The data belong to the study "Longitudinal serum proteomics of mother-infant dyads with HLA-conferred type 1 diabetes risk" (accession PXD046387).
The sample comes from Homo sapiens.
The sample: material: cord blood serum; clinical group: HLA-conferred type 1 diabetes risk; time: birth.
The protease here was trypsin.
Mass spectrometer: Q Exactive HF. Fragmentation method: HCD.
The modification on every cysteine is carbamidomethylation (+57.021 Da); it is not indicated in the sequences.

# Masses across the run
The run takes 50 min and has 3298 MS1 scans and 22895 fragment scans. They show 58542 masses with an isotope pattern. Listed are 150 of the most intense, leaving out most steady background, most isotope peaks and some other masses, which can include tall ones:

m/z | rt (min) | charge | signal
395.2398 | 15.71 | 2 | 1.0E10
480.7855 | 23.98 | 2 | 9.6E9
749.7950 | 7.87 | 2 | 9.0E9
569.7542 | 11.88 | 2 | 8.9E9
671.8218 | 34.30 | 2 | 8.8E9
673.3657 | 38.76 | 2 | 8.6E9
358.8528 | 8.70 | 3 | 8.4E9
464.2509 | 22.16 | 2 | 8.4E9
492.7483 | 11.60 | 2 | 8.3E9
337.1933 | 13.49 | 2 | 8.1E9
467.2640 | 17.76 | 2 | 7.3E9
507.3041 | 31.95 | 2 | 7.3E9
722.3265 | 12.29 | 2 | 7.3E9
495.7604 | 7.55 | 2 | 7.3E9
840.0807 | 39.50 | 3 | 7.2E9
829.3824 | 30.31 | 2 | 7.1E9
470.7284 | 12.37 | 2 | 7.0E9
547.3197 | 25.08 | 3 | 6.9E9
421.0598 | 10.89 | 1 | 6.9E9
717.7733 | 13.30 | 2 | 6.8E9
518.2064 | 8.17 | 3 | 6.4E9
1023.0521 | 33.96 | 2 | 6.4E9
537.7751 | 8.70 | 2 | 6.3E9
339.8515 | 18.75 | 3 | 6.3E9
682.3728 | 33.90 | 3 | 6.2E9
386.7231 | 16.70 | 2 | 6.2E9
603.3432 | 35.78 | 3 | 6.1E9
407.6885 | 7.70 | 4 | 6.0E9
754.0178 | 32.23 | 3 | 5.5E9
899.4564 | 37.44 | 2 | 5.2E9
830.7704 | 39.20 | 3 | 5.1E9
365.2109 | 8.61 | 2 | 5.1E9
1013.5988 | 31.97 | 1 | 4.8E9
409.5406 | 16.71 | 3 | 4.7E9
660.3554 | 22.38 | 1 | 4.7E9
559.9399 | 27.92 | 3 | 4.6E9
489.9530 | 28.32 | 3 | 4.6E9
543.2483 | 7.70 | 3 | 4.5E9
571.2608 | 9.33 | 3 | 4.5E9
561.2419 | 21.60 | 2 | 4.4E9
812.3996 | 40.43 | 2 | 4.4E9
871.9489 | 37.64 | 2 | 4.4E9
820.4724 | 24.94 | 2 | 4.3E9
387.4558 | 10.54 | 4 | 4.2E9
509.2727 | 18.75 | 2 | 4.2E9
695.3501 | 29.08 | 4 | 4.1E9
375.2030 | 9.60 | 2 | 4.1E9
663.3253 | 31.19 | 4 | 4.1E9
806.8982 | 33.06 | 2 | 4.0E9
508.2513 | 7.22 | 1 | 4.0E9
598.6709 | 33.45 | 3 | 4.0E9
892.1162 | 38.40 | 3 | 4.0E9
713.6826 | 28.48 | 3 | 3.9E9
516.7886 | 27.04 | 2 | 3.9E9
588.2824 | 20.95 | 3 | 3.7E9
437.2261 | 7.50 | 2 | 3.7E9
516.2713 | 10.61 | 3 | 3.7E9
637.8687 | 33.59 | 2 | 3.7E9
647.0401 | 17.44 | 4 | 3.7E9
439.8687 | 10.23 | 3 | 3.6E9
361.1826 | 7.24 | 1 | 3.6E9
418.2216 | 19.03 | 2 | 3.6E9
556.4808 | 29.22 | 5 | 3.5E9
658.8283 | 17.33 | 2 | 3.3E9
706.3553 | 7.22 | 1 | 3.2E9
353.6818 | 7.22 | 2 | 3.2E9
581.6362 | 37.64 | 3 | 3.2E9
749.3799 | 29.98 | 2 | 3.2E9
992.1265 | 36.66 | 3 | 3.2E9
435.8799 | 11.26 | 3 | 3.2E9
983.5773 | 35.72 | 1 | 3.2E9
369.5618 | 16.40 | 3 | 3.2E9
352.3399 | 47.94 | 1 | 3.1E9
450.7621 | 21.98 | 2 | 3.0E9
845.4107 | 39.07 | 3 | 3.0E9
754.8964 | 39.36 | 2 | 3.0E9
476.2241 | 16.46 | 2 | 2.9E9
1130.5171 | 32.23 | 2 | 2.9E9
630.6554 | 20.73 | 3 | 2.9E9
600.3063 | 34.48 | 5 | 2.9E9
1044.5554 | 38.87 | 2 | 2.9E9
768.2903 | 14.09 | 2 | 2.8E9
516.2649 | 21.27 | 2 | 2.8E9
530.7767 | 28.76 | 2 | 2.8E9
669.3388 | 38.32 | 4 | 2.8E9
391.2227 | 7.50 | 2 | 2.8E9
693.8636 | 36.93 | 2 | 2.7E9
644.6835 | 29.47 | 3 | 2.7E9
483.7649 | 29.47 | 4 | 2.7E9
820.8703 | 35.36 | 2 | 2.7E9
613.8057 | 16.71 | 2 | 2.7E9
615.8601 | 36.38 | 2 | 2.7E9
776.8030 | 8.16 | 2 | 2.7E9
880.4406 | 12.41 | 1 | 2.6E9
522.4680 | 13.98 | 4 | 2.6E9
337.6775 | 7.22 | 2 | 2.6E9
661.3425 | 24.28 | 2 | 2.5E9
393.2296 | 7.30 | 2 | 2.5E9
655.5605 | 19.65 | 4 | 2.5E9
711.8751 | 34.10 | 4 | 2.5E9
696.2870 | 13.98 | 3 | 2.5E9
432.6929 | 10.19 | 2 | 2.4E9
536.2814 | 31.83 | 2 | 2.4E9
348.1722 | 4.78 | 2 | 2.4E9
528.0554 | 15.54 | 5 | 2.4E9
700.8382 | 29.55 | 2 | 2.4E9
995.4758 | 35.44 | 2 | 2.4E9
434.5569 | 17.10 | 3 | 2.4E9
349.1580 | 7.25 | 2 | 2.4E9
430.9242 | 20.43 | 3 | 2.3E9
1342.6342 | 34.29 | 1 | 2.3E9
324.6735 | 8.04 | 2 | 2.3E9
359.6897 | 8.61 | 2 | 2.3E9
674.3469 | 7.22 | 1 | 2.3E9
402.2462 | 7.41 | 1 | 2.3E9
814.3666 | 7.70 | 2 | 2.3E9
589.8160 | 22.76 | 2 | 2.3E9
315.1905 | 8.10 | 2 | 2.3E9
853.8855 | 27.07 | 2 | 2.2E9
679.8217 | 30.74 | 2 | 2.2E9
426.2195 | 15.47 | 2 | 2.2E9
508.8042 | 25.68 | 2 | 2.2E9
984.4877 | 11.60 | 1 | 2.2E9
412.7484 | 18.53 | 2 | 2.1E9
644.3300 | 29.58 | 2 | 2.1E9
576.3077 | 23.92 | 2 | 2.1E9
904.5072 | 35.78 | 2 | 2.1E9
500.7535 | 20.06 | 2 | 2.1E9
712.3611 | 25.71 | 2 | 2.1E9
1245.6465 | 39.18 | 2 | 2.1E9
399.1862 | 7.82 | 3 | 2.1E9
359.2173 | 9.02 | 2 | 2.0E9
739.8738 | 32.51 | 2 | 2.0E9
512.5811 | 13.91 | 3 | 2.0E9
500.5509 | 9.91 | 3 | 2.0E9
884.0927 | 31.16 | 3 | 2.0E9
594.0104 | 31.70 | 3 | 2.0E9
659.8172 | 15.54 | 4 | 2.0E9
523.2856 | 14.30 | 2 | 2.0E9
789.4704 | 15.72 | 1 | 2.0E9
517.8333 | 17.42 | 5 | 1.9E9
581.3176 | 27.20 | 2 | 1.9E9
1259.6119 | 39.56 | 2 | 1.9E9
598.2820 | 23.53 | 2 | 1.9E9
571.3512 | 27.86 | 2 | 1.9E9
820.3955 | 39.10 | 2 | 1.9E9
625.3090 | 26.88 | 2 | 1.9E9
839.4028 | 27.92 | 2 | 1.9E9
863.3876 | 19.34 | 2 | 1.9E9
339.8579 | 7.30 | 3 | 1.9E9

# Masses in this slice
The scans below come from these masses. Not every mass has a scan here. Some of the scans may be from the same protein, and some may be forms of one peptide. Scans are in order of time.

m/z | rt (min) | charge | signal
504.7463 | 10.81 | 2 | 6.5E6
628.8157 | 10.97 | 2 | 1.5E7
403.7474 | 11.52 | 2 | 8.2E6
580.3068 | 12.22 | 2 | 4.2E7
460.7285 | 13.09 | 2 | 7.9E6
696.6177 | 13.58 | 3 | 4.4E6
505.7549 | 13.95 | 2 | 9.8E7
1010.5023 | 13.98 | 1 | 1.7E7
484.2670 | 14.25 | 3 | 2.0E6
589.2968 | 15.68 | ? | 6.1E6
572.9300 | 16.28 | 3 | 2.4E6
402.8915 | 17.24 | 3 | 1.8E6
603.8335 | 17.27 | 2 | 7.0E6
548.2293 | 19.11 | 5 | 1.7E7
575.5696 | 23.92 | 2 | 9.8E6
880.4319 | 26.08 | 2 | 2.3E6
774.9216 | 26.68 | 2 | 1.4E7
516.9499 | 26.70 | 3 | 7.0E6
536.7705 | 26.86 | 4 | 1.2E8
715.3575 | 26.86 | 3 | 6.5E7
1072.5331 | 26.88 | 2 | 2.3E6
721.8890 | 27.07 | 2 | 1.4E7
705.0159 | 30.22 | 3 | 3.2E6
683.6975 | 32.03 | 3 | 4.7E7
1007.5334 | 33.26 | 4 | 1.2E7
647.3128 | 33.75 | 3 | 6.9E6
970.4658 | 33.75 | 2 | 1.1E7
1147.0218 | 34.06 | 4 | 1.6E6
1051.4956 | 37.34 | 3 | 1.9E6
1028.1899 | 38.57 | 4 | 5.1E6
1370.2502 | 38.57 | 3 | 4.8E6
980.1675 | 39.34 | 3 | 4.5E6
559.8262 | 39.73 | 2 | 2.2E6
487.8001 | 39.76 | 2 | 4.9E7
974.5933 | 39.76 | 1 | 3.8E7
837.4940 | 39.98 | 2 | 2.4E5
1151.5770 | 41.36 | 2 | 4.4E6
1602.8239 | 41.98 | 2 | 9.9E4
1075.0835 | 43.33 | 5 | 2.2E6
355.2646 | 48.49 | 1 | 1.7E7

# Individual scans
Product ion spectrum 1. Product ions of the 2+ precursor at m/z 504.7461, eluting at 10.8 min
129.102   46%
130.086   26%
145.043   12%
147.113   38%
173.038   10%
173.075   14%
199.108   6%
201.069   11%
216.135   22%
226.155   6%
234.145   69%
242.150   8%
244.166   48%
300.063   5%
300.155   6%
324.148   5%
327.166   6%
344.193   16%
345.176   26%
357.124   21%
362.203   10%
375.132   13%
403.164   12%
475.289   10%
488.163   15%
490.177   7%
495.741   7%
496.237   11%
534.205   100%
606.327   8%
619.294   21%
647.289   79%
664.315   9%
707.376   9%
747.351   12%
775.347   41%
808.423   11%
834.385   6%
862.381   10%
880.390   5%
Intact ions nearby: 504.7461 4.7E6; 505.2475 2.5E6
Best candidate: no reliable match

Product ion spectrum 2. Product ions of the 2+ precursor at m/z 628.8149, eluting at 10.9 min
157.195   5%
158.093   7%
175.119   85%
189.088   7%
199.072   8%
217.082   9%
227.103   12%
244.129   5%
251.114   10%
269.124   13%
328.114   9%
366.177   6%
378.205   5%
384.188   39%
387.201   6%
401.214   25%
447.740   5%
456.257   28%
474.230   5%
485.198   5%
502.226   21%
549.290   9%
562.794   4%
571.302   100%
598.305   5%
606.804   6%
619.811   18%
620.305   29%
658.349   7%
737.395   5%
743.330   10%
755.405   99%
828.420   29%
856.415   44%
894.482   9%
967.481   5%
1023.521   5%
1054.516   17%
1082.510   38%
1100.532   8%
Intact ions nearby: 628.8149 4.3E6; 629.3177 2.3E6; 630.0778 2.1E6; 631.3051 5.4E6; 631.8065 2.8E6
Best candidate: unidentified

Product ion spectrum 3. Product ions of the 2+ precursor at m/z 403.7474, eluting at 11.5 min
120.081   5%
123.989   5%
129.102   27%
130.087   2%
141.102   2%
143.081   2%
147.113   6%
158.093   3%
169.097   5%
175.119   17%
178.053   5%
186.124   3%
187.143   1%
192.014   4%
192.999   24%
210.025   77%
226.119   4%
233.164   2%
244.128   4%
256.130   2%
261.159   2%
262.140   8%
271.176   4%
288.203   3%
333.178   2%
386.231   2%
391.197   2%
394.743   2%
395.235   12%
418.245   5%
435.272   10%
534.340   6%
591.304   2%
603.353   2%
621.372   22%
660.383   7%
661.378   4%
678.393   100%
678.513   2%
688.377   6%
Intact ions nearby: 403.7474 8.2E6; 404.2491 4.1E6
Best candidate: KGSVFLR, 99%
From: Complement C4-B (C4B, P0C0L5) (or a close relative)
Labelled peaks: imm(F) at 120.081, y1-NH3 at 158.093, b2-NH3 at 169.097, y1 at 175.119, b2 at 186.124, GSV-H2O internal at 226.119, FL-CO internal at 233.164, GSV internal at 244.128, b3-NH3 at 256.130, FL internal at 261.159, y2-NH3 at 271.176, y2 at 288.203, GSVF internal at 391.197, precursor-H2O^2 at 394.743, precursor-NH3^2 at 395.235, y3-NH3 at 418.245, y3 at 435.272, y4 at 534.340, y5 at 621.372, y6-H2O at 660.383, y6 at 678.393

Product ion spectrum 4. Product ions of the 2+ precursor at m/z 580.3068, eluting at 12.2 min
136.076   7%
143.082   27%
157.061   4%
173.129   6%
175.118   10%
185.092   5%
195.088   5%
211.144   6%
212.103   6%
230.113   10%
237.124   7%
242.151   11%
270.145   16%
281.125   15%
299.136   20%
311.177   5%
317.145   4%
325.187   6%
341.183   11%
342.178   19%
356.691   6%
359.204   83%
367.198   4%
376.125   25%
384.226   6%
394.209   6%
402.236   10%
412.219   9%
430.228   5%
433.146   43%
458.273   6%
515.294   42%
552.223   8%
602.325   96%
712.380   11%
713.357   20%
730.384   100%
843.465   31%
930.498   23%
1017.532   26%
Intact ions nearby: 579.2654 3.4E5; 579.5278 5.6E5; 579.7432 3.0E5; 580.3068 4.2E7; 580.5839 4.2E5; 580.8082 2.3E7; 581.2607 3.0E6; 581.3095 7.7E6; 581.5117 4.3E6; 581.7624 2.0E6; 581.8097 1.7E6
Best candidate: AASSLQSGVPSR, 99%
From: Immunoglobulin kappa variable 1-39 (IGKV1-39, P01597) (or a close relative)
Labelled peaks: b2 at 143.082, y1 at 175.118, PS internal at 185.092, b3-H2O at 212.103, b3 at 230.113, LQ internal at 242.151, b4-H2O at 299.136, b4 at 317.145, SGVP internal at 341.183, y3-NH3 at 342.178, y7-H2O^2 at 356.691, y3 at 359.204, a5 at 402.236, b5-H2O at 412.219, b5 at 430.228, y4 at 458.273, y5 at 515.294, y6 at 602.325, y7-H2O at 712.380, y7-NH3 at 713.357, y7 at 730.384, y8 at 843.465, y9 at 930.498, y10 at 1017.532

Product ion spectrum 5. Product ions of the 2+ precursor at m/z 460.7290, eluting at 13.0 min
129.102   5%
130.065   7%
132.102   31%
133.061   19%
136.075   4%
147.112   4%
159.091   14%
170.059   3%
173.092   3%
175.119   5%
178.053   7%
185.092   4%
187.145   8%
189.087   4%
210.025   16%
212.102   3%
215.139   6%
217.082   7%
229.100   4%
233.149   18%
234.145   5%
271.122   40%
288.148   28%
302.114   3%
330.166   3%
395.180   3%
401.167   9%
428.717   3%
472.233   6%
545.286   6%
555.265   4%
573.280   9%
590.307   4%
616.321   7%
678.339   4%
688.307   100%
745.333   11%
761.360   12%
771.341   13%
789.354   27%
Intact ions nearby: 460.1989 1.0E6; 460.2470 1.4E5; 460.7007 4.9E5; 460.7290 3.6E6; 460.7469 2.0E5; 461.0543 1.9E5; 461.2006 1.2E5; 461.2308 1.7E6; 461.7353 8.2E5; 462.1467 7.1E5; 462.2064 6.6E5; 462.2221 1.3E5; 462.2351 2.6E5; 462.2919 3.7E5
Best candidate: MRPSTDTI, 98%
From: Complement C4-B (C4B, P0C0L5) (or a close relative)
Labelled peaks: y1 at 132.102, PS internal at 185.092, ST internal at 189.087, y2-H2O at 215.139, TD internal at 217.082, y2 at 233.149, b2-NH3 at 271.122, b2 at 288.148, y3-H2O at 330.166, b7^2 at 395.180, PSTD internal at 401.167, b4 at 472.233, a5 at 545.286, b5-H2O at 555.265, b5 at 573.280, b6 at 688.307, a7 at 761.360, b7-H2O at 771.341, b7 at 789.354

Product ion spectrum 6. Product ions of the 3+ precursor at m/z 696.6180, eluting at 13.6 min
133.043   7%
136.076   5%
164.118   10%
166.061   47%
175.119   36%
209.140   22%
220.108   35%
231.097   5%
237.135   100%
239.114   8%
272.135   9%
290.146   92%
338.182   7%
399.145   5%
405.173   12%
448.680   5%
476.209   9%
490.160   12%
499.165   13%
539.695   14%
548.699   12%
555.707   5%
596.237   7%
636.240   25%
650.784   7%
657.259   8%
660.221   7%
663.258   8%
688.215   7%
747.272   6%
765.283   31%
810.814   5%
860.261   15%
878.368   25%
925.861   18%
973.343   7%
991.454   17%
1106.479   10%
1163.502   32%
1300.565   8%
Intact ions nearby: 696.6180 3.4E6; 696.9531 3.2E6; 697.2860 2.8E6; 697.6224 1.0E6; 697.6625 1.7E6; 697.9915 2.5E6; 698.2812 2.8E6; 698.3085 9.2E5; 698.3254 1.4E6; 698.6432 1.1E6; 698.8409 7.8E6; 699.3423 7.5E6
Best candidate: not identified

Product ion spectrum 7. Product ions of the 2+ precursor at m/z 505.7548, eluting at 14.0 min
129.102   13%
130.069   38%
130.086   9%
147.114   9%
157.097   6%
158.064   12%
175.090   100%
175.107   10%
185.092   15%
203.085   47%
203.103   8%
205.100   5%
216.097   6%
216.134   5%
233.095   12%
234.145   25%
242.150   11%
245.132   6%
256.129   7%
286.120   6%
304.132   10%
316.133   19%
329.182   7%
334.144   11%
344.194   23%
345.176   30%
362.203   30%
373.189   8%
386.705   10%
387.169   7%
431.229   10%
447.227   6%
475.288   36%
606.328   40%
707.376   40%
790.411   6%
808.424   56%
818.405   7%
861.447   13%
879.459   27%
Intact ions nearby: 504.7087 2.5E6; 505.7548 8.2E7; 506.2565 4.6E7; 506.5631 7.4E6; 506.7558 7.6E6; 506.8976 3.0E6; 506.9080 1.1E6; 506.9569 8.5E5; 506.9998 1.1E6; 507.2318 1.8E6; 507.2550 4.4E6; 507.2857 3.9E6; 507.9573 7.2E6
Best candidate: MATTMIQSK, 99%
From: Inter-alpha-trypsin inhibitor heavy chain H2 (ITIH2, P19823)
Labelled peaks: y1-H2O at 129.102, y1-NH3 at 130.086, y1 at 147.114, a2 at 175.090, TT-CO internal at 175.107, TT-H2O internal at 185.092, b2 at 203.085, TT internal at 203.103, TM-CO internal at 205.100, QS internal at 216.097, y2-H2O at 216.134, TM internal at 233.095, y2 at 234.145, IQ internal at 242.150, MI internal at 245.132, b3-H2O at 286.120, b3 at 304.132, TTM-H2O internal at 316.133, IQS internal at 329.182, TTM internal at 334.144, y3-H2O at 344.194, y3-NH3 at 345.176, y3 at 362.203, MIQ internal at 373.189, b4-H2O at 387.169, y8-H2O^2 at 431.229, TTMI internal at 447.227, y4 at 475.288, y5 at 606.328, y6 at 707.376, y7-H2O at 790.411, y7 at 808.424, y8-H2O at 861.447, y8 at 879.459

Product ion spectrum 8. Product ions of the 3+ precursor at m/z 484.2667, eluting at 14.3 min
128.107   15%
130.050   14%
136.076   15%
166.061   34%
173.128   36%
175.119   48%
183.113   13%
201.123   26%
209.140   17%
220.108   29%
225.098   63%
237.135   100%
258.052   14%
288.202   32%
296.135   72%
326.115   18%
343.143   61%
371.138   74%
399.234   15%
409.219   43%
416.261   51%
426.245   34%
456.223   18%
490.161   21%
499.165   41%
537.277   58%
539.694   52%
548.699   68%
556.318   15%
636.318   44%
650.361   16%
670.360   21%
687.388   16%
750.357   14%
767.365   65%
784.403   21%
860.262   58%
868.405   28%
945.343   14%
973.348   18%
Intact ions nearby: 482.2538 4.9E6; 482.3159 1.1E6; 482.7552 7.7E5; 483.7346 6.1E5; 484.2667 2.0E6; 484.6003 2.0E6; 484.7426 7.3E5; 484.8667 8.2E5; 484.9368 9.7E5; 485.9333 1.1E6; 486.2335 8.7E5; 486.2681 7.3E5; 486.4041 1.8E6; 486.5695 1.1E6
Best candidate: SHALQLNNR(cit)QIR, 90%
From: Complement C4-B (C4B, P0C0L5) (or a close relative)
Labelled peaks: y1 at 175.119, b2 at 225.098, y2 at 288.202, b3 at 296.135, y3-NH3 at 399.234, b4 at 409.219, y3 at 416.261, b5 at 537.277, y4-NH3 at 556.318, b6 at 650.361, y5-NH3 at 670.360, y5 at 687.388, y6-NH3 at 784.403

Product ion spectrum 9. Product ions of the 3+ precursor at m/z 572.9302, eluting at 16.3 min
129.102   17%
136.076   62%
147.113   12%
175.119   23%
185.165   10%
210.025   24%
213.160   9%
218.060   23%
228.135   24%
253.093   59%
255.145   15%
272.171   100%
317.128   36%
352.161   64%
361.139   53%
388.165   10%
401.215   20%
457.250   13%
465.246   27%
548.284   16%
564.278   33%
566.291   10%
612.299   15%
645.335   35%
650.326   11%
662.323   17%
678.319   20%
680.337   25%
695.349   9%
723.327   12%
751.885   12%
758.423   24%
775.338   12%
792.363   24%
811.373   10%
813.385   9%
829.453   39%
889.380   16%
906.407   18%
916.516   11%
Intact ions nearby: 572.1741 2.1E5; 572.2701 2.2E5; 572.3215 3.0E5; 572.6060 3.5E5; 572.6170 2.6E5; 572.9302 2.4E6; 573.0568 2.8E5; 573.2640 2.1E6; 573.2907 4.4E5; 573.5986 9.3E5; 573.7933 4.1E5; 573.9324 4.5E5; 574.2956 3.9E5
Best candidate: DHVITNMNNNYEPR, 99%
From: Complement C1q subcomponent subunit B (C1QB, P02746)
Labelled peaks: imm(Y) at 136.076, y1 at 175.119, VI-CO internal at 185.165, VI internal at 213.160, b2 at 253.093, y2-NH3 at 255.145, y2 at 272.171, b3 at 352.161, y3 at 401.215, b4 at 465.246, b5-H2O at 548.284, y4 at 564.278, b5 at 566.291, b6-H2O at 662.323, y5 at 678.319, b6 at 680.337, y6-NH3 at 775.338, y6 at 792.363, b7 at 811.373, y7-NH3 at 889.380, y7 at 906.407

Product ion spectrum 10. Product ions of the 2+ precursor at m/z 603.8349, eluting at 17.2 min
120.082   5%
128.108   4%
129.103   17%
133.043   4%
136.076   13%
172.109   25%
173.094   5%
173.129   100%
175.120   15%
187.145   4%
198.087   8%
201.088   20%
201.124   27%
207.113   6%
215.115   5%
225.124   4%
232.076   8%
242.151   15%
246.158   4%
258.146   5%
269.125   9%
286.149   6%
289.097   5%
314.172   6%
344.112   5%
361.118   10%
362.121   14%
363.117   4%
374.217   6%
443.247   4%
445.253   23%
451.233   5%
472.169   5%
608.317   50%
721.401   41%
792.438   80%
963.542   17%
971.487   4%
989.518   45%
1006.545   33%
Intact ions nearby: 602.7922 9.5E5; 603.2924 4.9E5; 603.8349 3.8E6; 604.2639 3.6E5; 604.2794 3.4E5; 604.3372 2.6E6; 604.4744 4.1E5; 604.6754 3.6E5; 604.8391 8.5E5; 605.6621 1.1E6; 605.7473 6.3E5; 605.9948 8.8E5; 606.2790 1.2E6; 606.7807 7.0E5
Best candidate: TVGR(cit)ALYAQAR, 90%
From: Inter-alpha-trypsin inhibitor heavy chain H2 (ITIH2, P19823)
Labelled peaks: imm(Y) at 136.076, a2 at 173.129, y1 at 175.120, b2 at 201.124, GR(cit) internal at 215.115, y2 at 246.158, b3 at 258.146, GR(cit)A internal at 286.149, y3 at 374.217, y4 at 445.253, y5 at 608.317, y6 at 721.401, y7 at 792.438, y9-NH3 at 989.518, y9 at 1006.545

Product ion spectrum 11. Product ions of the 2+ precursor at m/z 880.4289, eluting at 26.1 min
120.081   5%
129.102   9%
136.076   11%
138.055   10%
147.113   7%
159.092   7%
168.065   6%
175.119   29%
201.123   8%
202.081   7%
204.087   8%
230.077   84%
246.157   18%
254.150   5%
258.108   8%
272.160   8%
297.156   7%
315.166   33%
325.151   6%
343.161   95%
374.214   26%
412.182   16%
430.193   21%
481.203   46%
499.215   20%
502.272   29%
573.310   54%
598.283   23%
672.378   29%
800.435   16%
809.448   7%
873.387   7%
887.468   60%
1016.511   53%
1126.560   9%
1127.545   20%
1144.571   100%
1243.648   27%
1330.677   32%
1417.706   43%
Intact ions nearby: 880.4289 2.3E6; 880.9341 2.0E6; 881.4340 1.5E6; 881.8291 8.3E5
Best candidate: (carb)-DALSSVQESQVAQQAR, 85%; alternatively something else, 15%
From: Apolipoprotein C-III (APOC3, P02656)
Labelled peaks: y1 at 175.119, LS internal at 201.123, a2 at 202.081, b2 at 230.077, y2 at 246.157, ALS-H2O internal at 254.150, QE internal at 258.108, ALS internal at 272.160, a3 at 315.166, b3-H2O at 325.151, b3 at 343.161, y3 at 374.214, b4-H2O at 412.182, b4 at 430.193, b5-H2O at 499.215, y4 at 502.272, y5 at 573.310, b6-H2O at 598.283, y6 at 672.378, y7 at 800.435, b8 at 873.387, y8 at 887.468, y9 at 1016.511, y10-H2O at 1126.560, y10-NH3 at 1127.545, y10 at 1144.571, y11 at 1243.648, y12 at 1330.677, y13 at 1417.706

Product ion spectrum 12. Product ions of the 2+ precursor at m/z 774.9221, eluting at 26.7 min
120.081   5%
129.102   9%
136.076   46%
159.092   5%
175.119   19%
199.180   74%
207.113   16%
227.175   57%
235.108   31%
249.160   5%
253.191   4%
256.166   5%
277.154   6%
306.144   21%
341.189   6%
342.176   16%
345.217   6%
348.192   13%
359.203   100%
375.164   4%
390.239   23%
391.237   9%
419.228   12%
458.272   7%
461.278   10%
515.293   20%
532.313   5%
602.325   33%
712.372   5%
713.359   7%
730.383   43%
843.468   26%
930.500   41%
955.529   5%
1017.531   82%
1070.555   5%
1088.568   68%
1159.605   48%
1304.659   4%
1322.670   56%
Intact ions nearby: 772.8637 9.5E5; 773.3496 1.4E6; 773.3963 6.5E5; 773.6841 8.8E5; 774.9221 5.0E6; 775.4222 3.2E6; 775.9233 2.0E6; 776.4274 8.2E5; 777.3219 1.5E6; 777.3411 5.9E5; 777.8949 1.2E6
Relative to scan 4, this peptide measures about 389.23 Da heavier. Shared peaks include that scan's y3, y4, y5, y6, y7, y8, y9 and y10. Moved by the same mass: that scan's b2 to 532.313 (b5 here).
Best candidate: LIYAASSLQSGVPSR, 99%
From: Immunoglobulin kappa variable 1-39 (IGKV1-39, P01597) (or a close relative)
Labelled peaks: imm(Y) at 136.076, y1 at 175.119, a2 at 199.180, YA-CO internal at 207.113, b2 at 227.175, YA internal at 235.108, IY-CO internal at 249.160, IY internal at 277.154, YAA internal at 306.144, y3-H2O at 341.189, y3-NH3 at 342.176, IYA internal at 348.192, y3 at 359.203, b3 at 390.239, IYAA internal at 419.228, y4 at 458.272, b4 at 461.278, y5 at 515.293, b5 at 532.313, y6 at 602.325, y7-H2O at 712.372, y7-NH3 at 713.359, y7 at 730.383, y8 at 843.468, y9 at 930.500, y10 at 1017.531, y11-H2O at 1070.555, y11 at 1088.568, y12 at 1159.605, y13-H2O at 1304.659, y13 at 1322.670

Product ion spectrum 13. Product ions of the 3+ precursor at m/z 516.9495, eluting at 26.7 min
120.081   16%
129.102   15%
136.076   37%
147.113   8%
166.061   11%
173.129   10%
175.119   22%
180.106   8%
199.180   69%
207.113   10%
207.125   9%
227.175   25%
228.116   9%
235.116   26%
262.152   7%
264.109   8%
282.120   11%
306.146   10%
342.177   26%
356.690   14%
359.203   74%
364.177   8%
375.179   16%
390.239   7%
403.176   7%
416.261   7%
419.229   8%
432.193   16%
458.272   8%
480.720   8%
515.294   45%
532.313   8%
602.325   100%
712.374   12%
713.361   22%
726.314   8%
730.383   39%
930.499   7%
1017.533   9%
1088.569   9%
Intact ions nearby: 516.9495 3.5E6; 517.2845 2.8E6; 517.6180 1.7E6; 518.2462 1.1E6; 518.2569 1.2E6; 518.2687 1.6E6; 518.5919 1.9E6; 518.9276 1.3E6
The same neutral mass as scan 12, in a different charge state and at about the same time. The peaks in common include scan 12's y3, y4, y5, y6, y7, y9, y10 and y11.
Best candidate: LIYAASSLQSGVPSR, 99%
From: Immunoglobulin kappa variable 1-39 (IGKV1-39, P01597) (or a close relative)
Labelled peaks: imm(Y) at 136.076, y1 at 175.119, y3^2 at 180.106, a2 at 199.180, b2 at 227.175, y2 at 262.152, YAA internal at 306.146, y3-NH3 at 342.177, y7-H2O^2 at 356.690, y3 at 359.203, b3 at 390.239, IYAA internal at 419.229, y4 at 458.272, y5 at 515.294, b5 at 532.313, y6 at 602.325, y7-H2O at 712.374, y7-NH3 at 713.361, y7 at 730.383, y9 at 930.499, y10 at 1017.533, y11 at 1088.569

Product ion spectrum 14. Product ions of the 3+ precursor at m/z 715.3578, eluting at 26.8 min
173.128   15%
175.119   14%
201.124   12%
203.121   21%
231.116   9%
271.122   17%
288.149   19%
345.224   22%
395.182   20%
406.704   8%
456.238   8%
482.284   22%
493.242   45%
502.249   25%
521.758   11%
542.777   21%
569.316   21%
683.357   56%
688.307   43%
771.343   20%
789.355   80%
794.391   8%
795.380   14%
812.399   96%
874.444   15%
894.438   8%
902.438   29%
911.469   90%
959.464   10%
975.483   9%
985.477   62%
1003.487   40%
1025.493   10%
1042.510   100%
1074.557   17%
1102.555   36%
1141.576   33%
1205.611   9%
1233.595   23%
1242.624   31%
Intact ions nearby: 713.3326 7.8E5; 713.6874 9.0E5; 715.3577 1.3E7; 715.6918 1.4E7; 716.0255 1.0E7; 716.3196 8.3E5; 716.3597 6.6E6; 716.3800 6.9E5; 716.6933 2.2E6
Relative to scan 5, this peptide measures about 1223.61 Da heavier. Recurring here: scan 5's b2, b6, b7 and b7^2.
Best candidate: MRPSTDTITVMVENSHGLR, 99%
From: Complement C4-B (C4B, P0C0L5) (or a close relative)
Labelled peaks: TV-CO internal at 173.128, y1 at 175.119, TV internal at 201.124, VM-CO internal at 203.121, VM internal at 231.116, b2-NH3 at 271.122, b2 at 288.149, y3 at 345.224, b7^2 at 395.182, y7^2 at 406.704, y8^2 at 456.238, y4 at 482.284, b9-H2O^2 at 493.242, b9^2 at 502.249, y9^2 at 521.758, b10-H2O^2 at 542.777, y5 at 569.316, y6 at 683.357, b6 at 688.307, b7-H2O at 771.343, b7 at 789.355, y7-H2O at 794.391, y7-NH3 at 795.380, y7 at 812.399, a8 at 874.444, y8-NH3 at 894.438, b8 at 902.438, y8 at 911.469, b18^2 at 985.477, b9 at 1003.487, y9 at 1042.510, a10 at 1074.557, b10 at 1102.555, y10 at 1141.576, b11 at 1233.595, y11 at 1242.624

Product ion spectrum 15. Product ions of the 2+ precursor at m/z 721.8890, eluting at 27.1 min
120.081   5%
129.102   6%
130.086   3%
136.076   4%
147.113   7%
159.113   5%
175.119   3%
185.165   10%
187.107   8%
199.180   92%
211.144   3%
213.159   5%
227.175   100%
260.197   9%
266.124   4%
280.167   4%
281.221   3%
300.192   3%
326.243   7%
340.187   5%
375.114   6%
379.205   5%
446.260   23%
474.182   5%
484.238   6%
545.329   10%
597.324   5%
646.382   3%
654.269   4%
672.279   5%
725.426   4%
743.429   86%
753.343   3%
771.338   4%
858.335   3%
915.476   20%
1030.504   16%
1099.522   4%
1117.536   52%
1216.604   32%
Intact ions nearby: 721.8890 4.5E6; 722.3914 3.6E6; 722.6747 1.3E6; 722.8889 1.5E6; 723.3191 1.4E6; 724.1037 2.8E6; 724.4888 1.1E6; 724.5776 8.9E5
Best candidate: ILVSDGDPTVGELK, 99%
From: Inter-alpha-trypsin inhibitor heavy chain H2 (ITIH2, P19823)
Labelled peaks: y1-H2O at 129.102, y1-NH3 at 130.086, y1 at 147.113, VS-CO internal at 159.113, LV-CO internal at 185.165, VS internal at 187.107, a2 at 199.180, LV internal at 213.159, b2 at 227.175, y2 at 260.197, LVS internal at 300.192, b3 at 326.243, SDGD internal at 375.114, y4 at 446.260, PTVGE internal at 484.238, y5 at 545.329, PTVGEL internal at 597.324, y6 at 646.382, y7 at 743.429, y9 at 915.476, y10 at 1030.504, y11-H2O at 1099.522, y11 at 1117.536, y12 at 1216.604

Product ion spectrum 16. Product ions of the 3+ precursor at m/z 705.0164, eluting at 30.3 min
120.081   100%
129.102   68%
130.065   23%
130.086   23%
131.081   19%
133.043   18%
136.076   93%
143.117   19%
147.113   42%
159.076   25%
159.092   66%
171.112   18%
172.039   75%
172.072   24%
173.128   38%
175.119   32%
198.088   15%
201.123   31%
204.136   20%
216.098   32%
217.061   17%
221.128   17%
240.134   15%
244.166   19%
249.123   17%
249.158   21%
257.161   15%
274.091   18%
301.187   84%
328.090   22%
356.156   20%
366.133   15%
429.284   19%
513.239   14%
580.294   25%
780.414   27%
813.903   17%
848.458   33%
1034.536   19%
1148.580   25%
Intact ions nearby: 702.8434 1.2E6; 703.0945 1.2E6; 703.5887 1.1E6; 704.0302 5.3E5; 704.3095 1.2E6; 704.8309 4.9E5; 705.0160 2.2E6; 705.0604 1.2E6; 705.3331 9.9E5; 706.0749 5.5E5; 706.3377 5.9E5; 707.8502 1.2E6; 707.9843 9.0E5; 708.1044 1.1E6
Best candidate: ASQSIS(fo)SYLNWYQQKPGK, 45%; alternatively ASQSISS(fo)YLNWYQQKPGK, 45%; alternatively something else, 10%
From: Immunoglobulin kappa variable 1-39 (IGKV1-39, P01597)
Labelled peaks (best match): y1-H2O at 129.102, y1-NH3 at 130.086, a2 at 131.081, imm(Y) at 136.076, y1 at 147.113, b2 at 159.076, imm(W) at 159.092, SI-CO internal at 173.128, SQ-H2O internal at 198.088, SI internal at 201.123, y2 at 204.136, SQ internal at 216.098, QK internal at 257.161, y3 at 301.187, b4-H2O at 356.156, S(fo)SY internal at 366.133, y4 at 429.284, y13^2 at 813.903, y7 at 848.458, y8 at 1034.536, y9 at 1148.580

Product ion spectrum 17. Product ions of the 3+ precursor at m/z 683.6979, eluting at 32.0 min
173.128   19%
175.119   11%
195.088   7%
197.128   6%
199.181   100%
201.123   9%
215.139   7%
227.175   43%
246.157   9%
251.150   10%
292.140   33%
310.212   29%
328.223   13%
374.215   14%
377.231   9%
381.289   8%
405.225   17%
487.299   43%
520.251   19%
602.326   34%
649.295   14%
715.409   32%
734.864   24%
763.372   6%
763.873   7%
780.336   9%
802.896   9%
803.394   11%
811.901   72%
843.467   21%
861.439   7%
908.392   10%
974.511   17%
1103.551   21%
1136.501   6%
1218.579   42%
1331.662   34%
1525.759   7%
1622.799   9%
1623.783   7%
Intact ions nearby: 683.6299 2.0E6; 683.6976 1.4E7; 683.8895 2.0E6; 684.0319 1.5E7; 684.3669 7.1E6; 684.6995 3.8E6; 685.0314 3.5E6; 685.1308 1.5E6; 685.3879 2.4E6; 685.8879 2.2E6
Best candidate: ILTVPGHLDEMQLDIQAR, 99%
From: Complement C4-B (C4B, P0C0L5) (or a close relative)
Labelled peaks: TV-CO internal at 173.128, y1 at 175.119, GH internal at 195.088, VP internal at 197.128, a2 at 199.181, TV internal at 201.123, LT internal at 215.139, b2 at 227.175, y2 at 246.157, HL internal at 251.150, PGH internal at 292.140, b3-H2O at 310.212, b3 at 328.223, y3 at 374.215, PGHL internal at 405.225, y4 at 487.299, PGHLD internal at 520.251, y5 at 602.326, PGHLDE internal at 649.295, y6 at 715.409, y12^2 at 734.864, y13^2 at 763.372, y13^2 iso1 at 763.873, y14-H2O^2 at 802.896, y14-NH3^2 at 803.394, y14^2 at 811.901, y7 at 843.467, y15^2 at 861.439, y8 at 974.511, y9 at 1103.551, y10 at 1218.579, y11 at 1331.662, y14 at 1622.799

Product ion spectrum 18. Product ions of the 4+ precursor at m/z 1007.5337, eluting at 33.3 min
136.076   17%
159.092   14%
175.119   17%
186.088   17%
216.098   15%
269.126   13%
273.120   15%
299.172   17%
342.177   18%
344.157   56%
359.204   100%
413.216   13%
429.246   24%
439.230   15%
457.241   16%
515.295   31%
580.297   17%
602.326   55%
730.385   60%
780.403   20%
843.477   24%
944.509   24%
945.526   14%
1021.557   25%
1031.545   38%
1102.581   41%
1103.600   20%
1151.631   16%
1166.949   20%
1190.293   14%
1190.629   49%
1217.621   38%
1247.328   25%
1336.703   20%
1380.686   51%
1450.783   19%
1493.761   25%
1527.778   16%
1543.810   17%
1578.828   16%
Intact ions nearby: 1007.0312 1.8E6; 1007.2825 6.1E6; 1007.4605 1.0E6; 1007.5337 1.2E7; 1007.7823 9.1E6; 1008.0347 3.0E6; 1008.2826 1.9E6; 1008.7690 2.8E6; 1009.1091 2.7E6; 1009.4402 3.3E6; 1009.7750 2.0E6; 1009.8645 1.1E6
Best candidate: MSQGISSYLAWYQQKPGKAPELLIYAASTLQSGVPSR with an M+1 precursor, 90%
Labelled peaks: imm(Y) at 136.076, imm(W) at 159.092, y1 at 175.119, QG internal at 186.088, SQ internal at 216.098, SQG internal at 273.120, QGI internal at 299.172, y3-NH3 at 342.177, y3 at 359.204, y5 at 515.295, y6 at 602.326, y7 at 730.385, y8 at 843.477, y9 at 944.509, y10 at 1031.545, y11 at 1102.581, b33^3 at 1190.293, b33^3 iso1 at 1190.629, y13 at 1336.703

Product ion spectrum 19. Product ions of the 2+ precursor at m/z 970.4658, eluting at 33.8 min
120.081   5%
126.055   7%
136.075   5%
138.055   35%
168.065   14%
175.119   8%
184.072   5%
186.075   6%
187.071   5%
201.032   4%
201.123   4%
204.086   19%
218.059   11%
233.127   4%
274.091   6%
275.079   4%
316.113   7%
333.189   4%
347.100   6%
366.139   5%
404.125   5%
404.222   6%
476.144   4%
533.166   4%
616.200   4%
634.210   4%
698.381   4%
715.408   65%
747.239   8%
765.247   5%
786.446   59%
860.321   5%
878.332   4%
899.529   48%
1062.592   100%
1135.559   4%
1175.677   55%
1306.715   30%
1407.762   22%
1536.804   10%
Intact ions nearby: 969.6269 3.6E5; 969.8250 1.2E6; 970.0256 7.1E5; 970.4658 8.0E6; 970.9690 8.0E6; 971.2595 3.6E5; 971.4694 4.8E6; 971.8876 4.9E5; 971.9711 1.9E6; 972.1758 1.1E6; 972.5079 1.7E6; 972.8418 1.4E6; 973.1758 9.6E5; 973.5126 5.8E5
Best candidate: GCGEQ(deam)TMIYLAPTLAASR, 99%
From: Complement C4-B (C4B, P0C0L5) (or a close relative)
Labelled peaks: imm(Y) at 136.075, y1 at 175.119, GE internal at 187.071, b2 at 218.059, b3 at 275.079, GEQ(deam) internal at 316.113, y3 at 333.189, CGE internal at 347.100, b4 at 404.125, y4 at 404.222, CGEQ(deam) internal at 476.144, b5 at 533.166, b6-H2O at 616.200, b6 at 634.210, y7-NH3 at 698.381, y7 at 715.408, b7-H2O at 747.239, b7 at 765.247, y8 at 786.446, b8-H2O at 860.321, b8 at 878.332, y9 at 899.529, y10 at 1062.592, y11 at 1175.677, y12 at 1306.715, y13 at 1407.762, y14 at 1536.804

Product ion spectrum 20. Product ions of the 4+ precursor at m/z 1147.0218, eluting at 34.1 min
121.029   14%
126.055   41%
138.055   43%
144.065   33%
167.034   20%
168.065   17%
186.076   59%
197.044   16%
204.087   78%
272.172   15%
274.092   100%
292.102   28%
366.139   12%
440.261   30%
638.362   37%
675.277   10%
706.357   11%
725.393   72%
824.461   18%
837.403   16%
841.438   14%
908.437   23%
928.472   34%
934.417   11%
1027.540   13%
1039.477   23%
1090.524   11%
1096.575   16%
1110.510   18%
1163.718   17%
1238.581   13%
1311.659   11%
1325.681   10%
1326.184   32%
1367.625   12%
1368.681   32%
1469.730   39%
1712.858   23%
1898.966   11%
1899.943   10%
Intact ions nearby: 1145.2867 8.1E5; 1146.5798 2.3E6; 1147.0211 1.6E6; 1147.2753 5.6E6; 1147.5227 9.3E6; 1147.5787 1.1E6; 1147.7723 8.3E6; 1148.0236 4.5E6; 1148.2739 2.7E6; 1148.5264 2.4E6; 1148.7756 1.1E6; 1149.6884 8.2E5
Best candidate: no confident match

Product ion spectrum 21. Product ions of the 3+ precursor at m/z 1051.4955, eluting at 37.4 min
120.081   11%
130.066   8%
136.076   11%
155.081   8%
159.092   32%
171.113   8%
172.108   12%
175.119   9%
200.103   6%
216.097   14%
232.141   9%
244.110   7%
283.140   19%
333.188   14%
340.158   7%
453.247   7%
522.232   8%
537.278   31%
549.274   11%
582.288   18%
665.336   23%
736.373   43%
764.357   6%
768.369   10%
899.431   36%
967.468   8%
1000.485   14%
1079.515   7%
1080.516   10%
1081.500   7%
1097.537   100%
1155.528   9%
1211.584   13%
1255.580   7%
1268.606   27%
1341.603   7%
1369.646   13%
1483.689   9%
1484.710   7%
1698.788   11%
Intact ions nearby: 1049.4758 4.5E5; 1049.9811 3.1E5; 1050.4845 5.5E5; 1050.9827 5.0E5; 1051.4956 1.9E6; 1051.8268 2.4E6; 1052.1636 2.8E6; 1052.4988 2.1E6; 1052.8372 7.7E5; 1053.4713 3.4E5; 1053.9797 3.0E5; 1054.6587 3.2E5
Best candidate: QAPGQGLEWMGWINTNTGNPTYAQGFTGR, 99%
From: Immunoglobulin heavy variable 7-4-1 (IGHV7-4-1, A0A0J9YVY3)
Labelled peaks: imm(F) at 120.081, imm(Y) at 136.076, PG internal at 155.081, imm(W) at 159.092, GL internal at 171.113, a2 at 172.108, y1 at 175.119, b2 at 200.103, NT internal at 216.097, y2 at 232.141, GW internal at 244.110, PGQ internal at 283.140, y3 at 333.188, PGQGL internal at 453.247, b6-NH3 at 522.232, y5 at 537.278, y10^2 at 549.274, PGQGLE internal at 582.288, y6 at 665.336, y7 at 736.373, b8-NH3 at 764.357, y8 at 899.431, b9 at 967.468, y9 at 1000.485, y10-NH3 at 1080.516, y10 at 1097.537, b11 at 1155.528, y11 at 1211.584, y12 at 1268.606, b12 at 1341.603, y13 at 1369.646, y14 at 1483.689, y16 at 1698.788

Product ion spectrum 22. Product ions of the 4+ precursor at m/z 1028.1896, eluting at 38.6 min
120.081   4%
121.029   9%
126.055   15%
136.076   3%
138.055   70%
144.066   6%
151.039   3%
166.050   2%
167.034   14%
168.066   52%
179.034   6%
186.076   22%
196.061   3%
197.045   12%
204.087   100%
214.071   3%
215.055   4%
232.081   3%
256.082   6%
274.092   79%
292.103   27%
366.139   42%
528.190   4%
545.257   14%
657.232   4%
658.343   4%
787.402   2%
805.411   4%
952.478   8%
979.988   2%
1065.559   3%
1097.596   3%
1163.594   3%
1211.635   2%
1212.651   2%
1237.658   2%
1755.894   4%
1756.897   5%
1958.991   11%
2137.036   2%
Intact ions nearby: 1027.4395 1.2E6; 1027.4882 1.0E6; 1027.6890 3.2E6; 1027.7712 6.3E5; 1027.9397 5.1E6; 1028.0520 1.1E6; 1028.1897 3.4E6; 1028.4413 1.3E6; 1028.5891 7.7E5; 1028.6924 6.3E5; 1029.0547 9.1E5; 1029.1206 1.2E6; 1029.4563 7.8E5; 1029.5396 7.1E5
Best candidate: YLGNATAIFFLPDEGK carrying about 2353 Da of N-glycan of unsettled composition, taking the precursor as the M+1 isotope peak, 90%
From: Alpha-1-antitrypsin (SERPINA1, P01009)
Labelled peaks: imm(F) at 120.081, imm(Y) at 136.076, HexNAc fragment at 138.055, HexNAc fragment at 144.066, HexNAc-2H2O at 168.066, HexNAc-H2O at 186.076, HexNAc at 204.087, HexHexNAc at 366.139, Hex2HexNAc at 528.190, y5 at 545.257, y6 at 658.343, b8-NH3 at 787.402, y7 at 805.411, y8 at 952.478, Y1^2 at 979.988, y9 at 1065.559, b11 at 1211.635, y11 at 1237.658, Y0 at 1755.894, Y0 iso1 at 1756.897, Y1 at 1958.991

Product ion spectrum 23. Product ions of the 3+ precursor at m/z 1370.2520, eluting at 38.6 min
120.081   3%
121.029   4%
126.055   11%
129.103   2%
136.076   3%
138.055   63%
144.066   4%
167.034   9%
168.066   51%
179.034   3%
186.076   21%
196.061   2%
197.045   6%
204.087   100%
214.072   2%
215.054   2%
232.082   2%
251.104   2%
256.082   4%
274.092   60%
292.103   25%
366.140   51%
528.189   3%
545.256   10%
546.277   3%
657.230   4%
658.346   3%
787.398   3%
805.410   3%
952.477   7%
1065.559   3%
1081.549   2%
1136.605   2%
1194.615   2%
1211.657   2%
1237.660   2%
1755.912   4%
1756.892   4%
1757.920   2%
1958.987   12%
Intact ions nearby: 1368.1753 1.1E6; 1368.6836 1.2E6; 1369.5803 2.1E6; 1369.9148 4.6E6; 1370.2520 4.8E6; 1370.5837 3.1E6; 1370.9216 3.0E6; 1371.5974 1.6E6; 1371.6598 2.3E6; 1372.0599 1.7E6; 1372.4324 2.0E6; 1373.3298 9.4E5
Best candidate: YLGN(HexNAc4Hex5Fuc1NeuAc2)ATAIFFLPDEGK with an M+2 precursor, 90%
From: Alpha-1-antitrypsin (SERPINA1, P01009)
Labelled peaks: imm(F) at 120.081, y1-H2O at 129.103, imm(Y) at 136.076, HexNAc fragment at 138.055, HexNAc fragment at 144.066, HexNAc-2H2O at 168.066, HexNAc-H2O at 186.076, HexNAc at 204.087, NeuAc-H2O at 274.092, NeuAc at 292.103, HexHexNAc at 366.140, Hex2HexNAc at 528.189, y5 at 545.256, HexHexNAcNeuAc at 657.230, y6 at 658.346, b8-NH3 at 787.398, y7 at 805.410, y8 at 952.477, y9 at 1065.559, b10-NH3 at 1081.549, y10 at 1136.605, b11-NH3 at 1194.615, b11 at 1211.657, y11 at 1237.660, Y0 at 1755.912, Y1 at 1958.987

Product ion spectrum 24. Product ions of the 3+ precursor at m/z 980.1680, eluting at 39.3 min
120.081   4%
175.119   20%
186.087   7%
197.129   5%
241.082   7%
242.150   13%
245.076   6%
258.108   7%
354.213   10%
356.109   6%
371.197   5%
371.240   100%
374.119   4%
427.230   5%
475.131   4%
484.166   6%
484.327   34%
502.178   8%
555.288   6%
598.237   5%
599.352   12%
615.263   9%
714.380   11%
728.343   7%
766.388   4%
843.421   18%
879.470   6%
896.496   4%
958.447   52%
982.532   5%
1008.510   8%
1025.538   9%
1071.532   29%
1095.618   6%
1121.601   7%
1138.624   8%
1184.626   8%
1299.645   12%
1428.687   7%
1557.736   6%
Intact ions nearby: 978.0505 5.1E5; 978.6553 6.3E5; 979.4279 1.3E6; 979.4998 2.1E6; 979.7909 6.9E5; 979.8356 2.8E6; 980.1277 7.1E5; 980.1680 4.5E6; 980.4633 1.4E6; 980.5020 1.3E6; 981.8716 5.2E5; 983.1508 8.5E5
Best candidate: GQAGLQ(deam)RALEILQEEDLIDEDDIPVR with an M+2 precursor, 70%; alternatively GQ(deam)AGLQRALEILQEEDLIDEDDIPVR with an M+2 precursor, 20%
From: Complement C4-B (C4B, P0C0L5) (or a close relative)
Labelled peaks (best match): y1 at 175.119, b2 at 186.087, PV internal at 197.129, LQ internal at 242.150, ED internal at 245.076, QE internal at 258.108, y3-NH3 at 354.213, EED-H2O internal at 356.109, y3 at 371.240, EED internal at 374.119, b5 at 427.230, DEDD internal at 475.131, y4 at 484.327, QEED internal at 502.178, y5 at 599.352, y6 at 714.380, b8-NH3 at 766.388, y7 at 843.421, b9-NH3 at 879.470, b9 at 896.496, y8 at 958.447, b10-NH3 at 1008.510, b10 at 1025.538, y9 at 1071.532, b11-NH3 at 1121.601, b11 at 1138.624, y10 at 1184.626, y11 at 1299.645, y12 at 1428.687, y13 at 1557.736

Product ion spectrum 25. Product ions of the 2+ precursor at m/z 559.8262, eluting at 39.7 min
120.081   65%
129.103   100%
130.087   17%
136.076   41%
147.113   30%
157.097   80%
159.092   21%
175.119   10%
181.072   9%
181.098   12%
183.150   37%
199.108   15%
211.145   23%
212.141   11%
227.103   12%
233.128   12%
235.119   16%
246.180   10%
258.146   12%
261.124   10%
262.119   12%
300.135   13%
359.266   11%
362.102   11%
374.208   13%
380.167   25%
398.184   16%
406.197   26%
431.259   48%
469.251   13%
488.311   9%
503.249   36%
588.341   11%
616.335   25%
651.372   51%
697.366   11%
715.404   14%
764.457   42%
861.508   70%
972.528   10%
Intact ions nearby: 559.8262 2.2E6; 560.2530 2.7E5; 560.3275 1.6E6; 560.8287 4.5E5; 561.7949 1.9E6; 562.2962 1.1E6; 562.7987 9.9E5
Best candidate: (carb)-LTPLYELVK, 85%; alternatively something else, 15%
From: Complement component C7 (C7, P10643)
Labelled peaks: a1 at 129.103, y1-NH3 at 130.087, imm(Y) at 136.076, y1 at 147.113, b1 at 157.097, TP-H2O internal at 181.098, PL-CO internal at 183.150, TP internal at 199.108, PL internal at 211.145, y2 at 246.180, b2 at 258.146, y3 at 359.266, PLY internal at 374.208, LYE internal at 406.197, y7^2 at 431.259, y4 at 488.311, PLYE internal at 503.249, PLYEL internal at 616.335, y5 at 651.372, PLYELV internal at 715.404, y6 at 764.457, y7 at 861.508

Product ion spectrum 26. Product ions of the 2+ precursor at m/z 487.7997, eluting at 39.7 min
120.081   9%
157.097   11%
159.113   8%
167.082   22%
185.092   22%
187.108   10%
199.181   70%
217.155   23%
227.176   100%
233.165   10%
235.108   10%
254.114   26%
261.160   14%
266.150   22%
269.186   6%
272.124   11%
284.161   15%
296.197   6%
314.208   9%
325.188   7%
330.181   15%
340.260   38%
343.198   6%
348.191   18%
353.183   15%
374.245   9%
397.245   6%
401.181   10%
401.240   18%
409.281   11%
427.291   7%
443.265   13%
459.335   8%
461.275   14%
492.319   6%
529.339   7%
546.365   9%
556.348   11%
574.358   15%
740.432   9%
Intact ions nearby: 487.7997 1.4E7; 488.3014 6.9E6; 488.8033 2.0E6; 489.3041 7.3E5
Best candidate: LLLFSPSVV, 95%
From: Complement C4-B (C4B, P0C0L5) (or a close relative)
Labelled peaks: imm(F) at 120.081, SP-CO internal at 157.097, SV-CO internal at 159.113, SP-H2O internal at 167.082, SP internal at 185.092, SV internal at 187.108, a2 at 199.181, y2 at 217.155, b2 at 227.176, LF-CO internal at 233.165, FS internal at 235.108, SPS-H2O internal at 254.114, LF internal at 261.160, PSV-H2O internal at 266.150, SPS internal at 272.124, PSV internal at 284.161, LFS-H2O internal at 330.181, b3 at 340.260, LFS internal at 348.191, LLF internal at 374.245, y4 at 401.240, LLFS internal at 461.275, a5 at 546.365, b5-H2O at 556.348, b5 at 574.358, b7-H2O at 740.432

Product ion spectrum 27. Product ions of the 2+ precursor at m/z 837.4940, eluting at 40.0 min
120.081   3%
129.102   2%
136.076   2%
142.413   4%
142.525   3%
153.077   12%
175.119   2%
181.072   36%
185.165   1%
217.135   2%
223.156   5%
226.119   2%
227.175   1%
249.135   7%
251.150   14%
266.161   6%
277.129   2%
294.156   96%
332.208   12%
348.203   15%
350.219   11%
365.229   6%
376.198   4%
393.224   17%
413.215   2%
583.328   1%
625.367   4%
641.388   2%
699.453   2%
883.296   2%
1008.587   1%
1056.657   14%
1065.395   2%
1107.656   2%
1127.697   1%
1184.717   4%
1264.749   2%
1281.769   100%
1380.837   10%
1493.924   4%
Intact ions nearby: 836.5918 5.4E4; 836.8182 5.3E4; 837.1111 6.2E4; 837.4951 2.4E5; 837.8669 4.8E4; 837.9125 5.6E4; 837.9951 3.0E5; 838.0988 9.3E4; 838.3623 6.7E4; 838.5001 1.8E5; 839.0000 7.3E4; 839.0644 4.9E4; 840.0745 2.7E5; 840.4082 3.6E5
Best candidate: (carb)-HLVPGAPFLLQALVR, 90%
From: Complement C4-B (C4B, P0C0L5) (or a close relative)
Labelled peaks: imm(F) at 120.081, a1 at 153.077, y1 at 175.119, b1 at 181.072, PGA internal at 226.119, LL internal at 227.175, a2 at 266.161, b2 at 294.156, a3 at 365.229, b3 at 393.224, PGAPFL internal at 583.328, y12^2 at 641.388, y6 at 699.453, y9 at 1056.657, y10 at 1127.697, y11 at 1184.717, y12-NH3 at 1264.749, y12 at 1281.769, y13 at 1380.837, y14 at 1493.924

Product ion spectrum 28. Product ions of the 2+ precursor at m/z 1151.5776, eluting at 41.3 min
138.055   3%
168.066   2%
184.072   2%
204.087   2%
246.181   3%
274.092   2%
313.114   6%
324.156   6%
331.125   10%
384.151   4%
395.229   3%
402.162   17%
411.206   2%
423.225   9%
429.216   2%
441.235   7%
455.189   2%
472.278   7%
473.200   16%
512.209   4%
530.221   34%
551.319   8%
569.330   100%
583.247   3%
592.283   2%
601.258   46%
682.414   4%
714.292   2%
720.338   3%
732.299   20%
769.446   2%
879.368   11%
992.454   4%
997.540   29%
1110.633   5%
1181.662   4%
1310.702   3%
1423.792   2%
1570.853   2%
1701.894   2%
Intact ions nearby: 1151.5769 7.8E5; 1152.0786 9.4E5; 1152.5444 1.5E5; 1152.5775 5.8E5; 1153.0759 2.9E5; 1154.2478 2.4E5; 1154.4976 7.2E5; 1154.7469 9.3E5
Best candidate: (carb)-GTEAAGAMFLEAIPMSIPPEVK, 90%
From: Alpha-1-antitrypsin (SERPINA1, P01009)
Labelled peaks: b2-H2O at 184.072, y2 at 246.181, b3-H2O at 313.114, PPE internal at 324.156, b3 at 331.125, b4-H2O at 384.151, SIPP internal at 395.229, b4 at 402.162, PPEV internal at 423.225, IPMS internal at 429.216, b5-H2O at 455.189, y4 at 472.278, b5 at 473.200, b6-H2O at 512.209, b6 at 530.221, y5-H2O at 551.319, y5 at 569.330, b7-H2O at 583.247, b7 at 601.258, y6 at 682.414, b8-H2O at 714.292, b8 at 732.299, y7 at 769.446, b9 at 879.368, b10 at 992.454, y9 at 997.540, y10 at 1110.633, y11 at 1181.662, y12 at 1310.702, y13 at 1423.792, y14 at 1570.853, y15 at 1701.894

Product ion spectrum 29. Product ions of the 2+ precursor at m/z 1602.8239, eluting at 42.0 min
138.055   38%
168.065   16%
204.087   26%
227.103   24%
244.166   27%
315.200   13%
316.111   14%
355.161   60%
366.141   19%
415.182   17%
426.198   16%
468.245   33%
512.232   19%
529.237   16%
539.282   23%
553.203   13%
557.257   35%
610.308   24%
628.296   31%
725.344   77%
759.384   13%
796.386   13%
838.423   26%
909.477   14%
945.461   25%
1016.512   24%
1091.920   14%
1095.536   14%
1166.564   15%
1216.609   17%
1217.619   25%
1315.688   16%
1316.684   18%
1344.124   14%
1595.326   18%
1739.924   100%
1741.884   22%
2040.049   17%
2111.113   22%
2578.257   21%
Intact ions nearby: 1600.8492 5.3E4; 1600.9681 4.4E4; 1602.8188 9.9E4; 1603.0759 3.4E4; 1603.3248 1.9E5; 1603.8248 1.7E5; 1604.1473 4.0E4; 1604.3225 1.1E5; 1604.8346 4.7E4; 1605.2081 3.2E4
Best candidate: ADEVAAAPEQIAADIPEVVVSLAWDESLAPK, 99%
From: Neutrophil defensin 1 (DEFA1, P59665) (or a close relative)
Labelled peaks: PE internal at 227.103, y2 at 244.166, y3 at 315.200, b3 at 316.111, PEQ internal at 355.161, b4 at 415.182, APEQ internal at 426.198, PEQI internal at 468.245, PEQIA internal at 539.282, b6 at 557.257, b7 at 628.296, b8 at 725.344, y7 at 759.384, y8 at 945.461, y9 at 1016.512, b11 at 1095.536, b12 at 1166.564, y11 at 1216.609, y11 iso1 at 1217.619, y12 at 1315.688, y12 iso1 at 1316.684, y16 at 1739.924

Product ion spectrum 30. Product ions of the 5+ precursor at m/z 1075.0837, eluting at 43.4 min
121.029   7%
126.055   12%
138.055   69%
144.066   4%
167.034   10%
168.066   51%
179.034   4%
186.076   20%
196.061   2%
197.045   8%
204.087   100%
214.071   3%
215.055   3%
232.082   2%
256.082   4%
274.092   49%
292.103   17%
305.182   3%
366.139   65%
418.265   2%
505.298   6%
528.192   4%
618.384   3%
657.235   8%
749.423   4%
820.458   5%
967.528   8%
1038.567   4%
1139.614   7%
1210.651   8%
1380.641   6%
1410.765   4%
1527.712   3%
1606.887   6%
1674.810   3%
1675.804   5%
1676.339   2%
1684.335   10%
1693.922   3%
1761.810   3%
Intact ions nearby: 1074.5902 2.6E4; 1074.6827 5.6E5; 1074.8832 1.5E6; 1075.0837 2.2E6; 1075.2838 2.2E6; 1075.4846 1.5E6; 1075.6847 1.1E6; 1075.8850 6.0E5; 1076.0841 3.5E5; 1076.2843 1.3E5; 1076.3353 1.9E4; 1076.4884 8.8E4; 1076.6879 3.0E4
Best candidate: no peptide assigned

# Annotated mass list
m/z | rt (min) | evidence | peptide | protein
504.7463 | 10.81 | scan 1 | no label | -
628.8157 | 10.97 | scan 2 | no label | -
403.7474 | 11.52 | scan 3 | KGSVFLR | C4B (or a close relative)
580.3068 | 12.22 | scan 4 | AASSLQSGVPSR | IGKV1-39 (or a close relative)
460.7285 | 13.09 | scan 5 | MRPSTDTI | C4B (or a close relative)
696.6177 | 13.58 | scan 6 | no label | -
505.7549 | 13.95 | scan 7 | MATTMIQSK | ITIH2
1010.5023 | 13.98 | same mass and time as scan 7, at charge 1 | MATTMIQSK | ITIH2
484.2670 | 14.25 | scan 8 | SHALQLNNR(cit)QIR | C4B (or a close relative)
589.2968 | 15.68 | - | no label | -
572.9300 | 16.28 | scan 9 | DHVITNMNNNYEPR | C1QB
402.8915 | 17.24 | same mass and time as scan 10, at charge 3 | TVGR(cit)ALYAQAR | ITIH2
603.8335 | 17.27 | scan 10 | TVGR(cit)ALYAQAR | ITIH2
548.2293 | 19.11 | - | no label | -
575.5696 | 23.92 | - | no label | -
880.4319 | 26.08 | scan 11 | (carb)-DALSSVQESQVAQQAR | APOC3
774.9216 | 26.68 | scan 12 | LIYAASSLQSGVPSR | IGKV1-39 (or a close relative)
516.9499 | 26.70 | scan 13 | LIYAASSLQSGVPSR | IGKV1-39 (or a close relative)
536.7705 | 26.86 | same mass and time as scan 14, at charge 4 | MRPSTDTITVMVENSHGLR | C4B (or a close relative)
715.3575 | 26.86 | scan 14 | MRPSTDTITVMVENSHGLR | C4B (or a close relative)
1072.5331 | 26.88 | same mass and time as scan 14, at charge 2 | MRPSTDTITVMVENSHGLR | C4B (or a close relative)
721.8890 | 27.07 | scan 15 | ILVSDGDPTVGELK | ITIH2
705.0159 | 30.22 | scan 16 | ASQSIS(fo)SYLNWYQQKPGK (site uncertain) | IGKV1-39
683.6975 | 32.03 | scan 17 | ILTVPGHLDEMQLDIQAR | C4B (or a close relative)
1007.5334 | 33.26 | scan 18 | MSQGISSYLAWYQQKPGKAPELLIYAASTLQSGVPSR with an M+1 precursor | -
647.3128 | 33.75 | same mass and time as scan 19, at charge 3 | GCGEQ(deam)TMIYLAPTLAASR | C4B (or a close relative)
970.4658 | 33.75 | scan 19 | GCGEQ(deam)TMIYLAPTLAASR | C4B (or a close relative)
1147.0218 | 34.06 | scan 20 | no label | -
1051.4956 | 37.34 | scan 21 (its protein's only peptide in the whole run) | QAPGQGLEWMGWINTNTGNPTYAQGFTGR | IGHV7-4-1 (rests on one peptide)
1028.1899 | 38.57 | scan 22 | YLGNATAIFFLPDEGK carrying about 2353 Da of N-glycan of unsettled composition, taking the precursor as the M+1 isotope peak | SERPINA1
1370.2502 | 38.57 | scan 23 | YLGN(HexNAc4Hex5Fuc1NeuAc2)ATAIFFLPDEGK with an M+2 precursor | SERPINA1
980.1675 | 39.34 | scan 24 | GQAGLQ(deam)RALEILQEEDLIDEDDIPVR with an M+2 precursor (uncertain) | C4B (or a close relative)
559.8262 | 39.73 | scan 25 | (carb)-LTPLYELVK | C7
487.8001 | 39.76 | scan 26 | LLLFSPSVV | C4B (or a close relative)
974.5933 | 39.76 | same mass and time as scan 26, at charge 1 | LLLFSPSVV | C4B (or a close relative)
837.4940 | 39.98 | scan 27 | (carb)-HLVPGAPFLLQALVR | C4B (or a close relative)
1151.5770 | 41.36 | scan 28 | (carb)-GTEAAGAMFLEAIPMSIPPEVK | SERPINA1
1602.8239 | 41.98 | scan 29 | ADEVAAAPEQIAADIPEVVVSLAWDESLAPK | DEFA1 (or a close relative)
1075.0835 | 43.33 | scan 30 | no label | -
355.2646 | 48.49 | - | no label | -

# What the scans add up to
- Scans 3, 5, 8, 14, 17, 19, 24, 26 and 27: 9 peptides of Complement C4-B (C4B, P0C0L5). These scans cover residues 23-31, 53-59, 167-185, 252-269, 377-391, 750-775, 1009-1026 and 1341-1352 of its 1744 residues. Each could also come from a close relative.
- Scans 4, 12, 13 and 16: 3 peptides of Immunoglobulin kappa variable 1-39 (IGKV1-39, P01597). These scans cover residues 47-64 and 69-83 of its 117 residues. 2 of the peptides could also come from a close relative.
- Scans 7, 10 and 15: 3 peptides of Inter-alpha-trypsin inhibitor heavy chain H2 (ITIH2, P19823). These scans cover residues 85-93, 136-146 and 417-430 of its 946 residues.
- Scans 22, 23 and 28: 2 peptides of Alpha-1-antitrypsin (SERPINA1, P01009). These scans cover residues 268-283 and 368-389 of its 418 residues.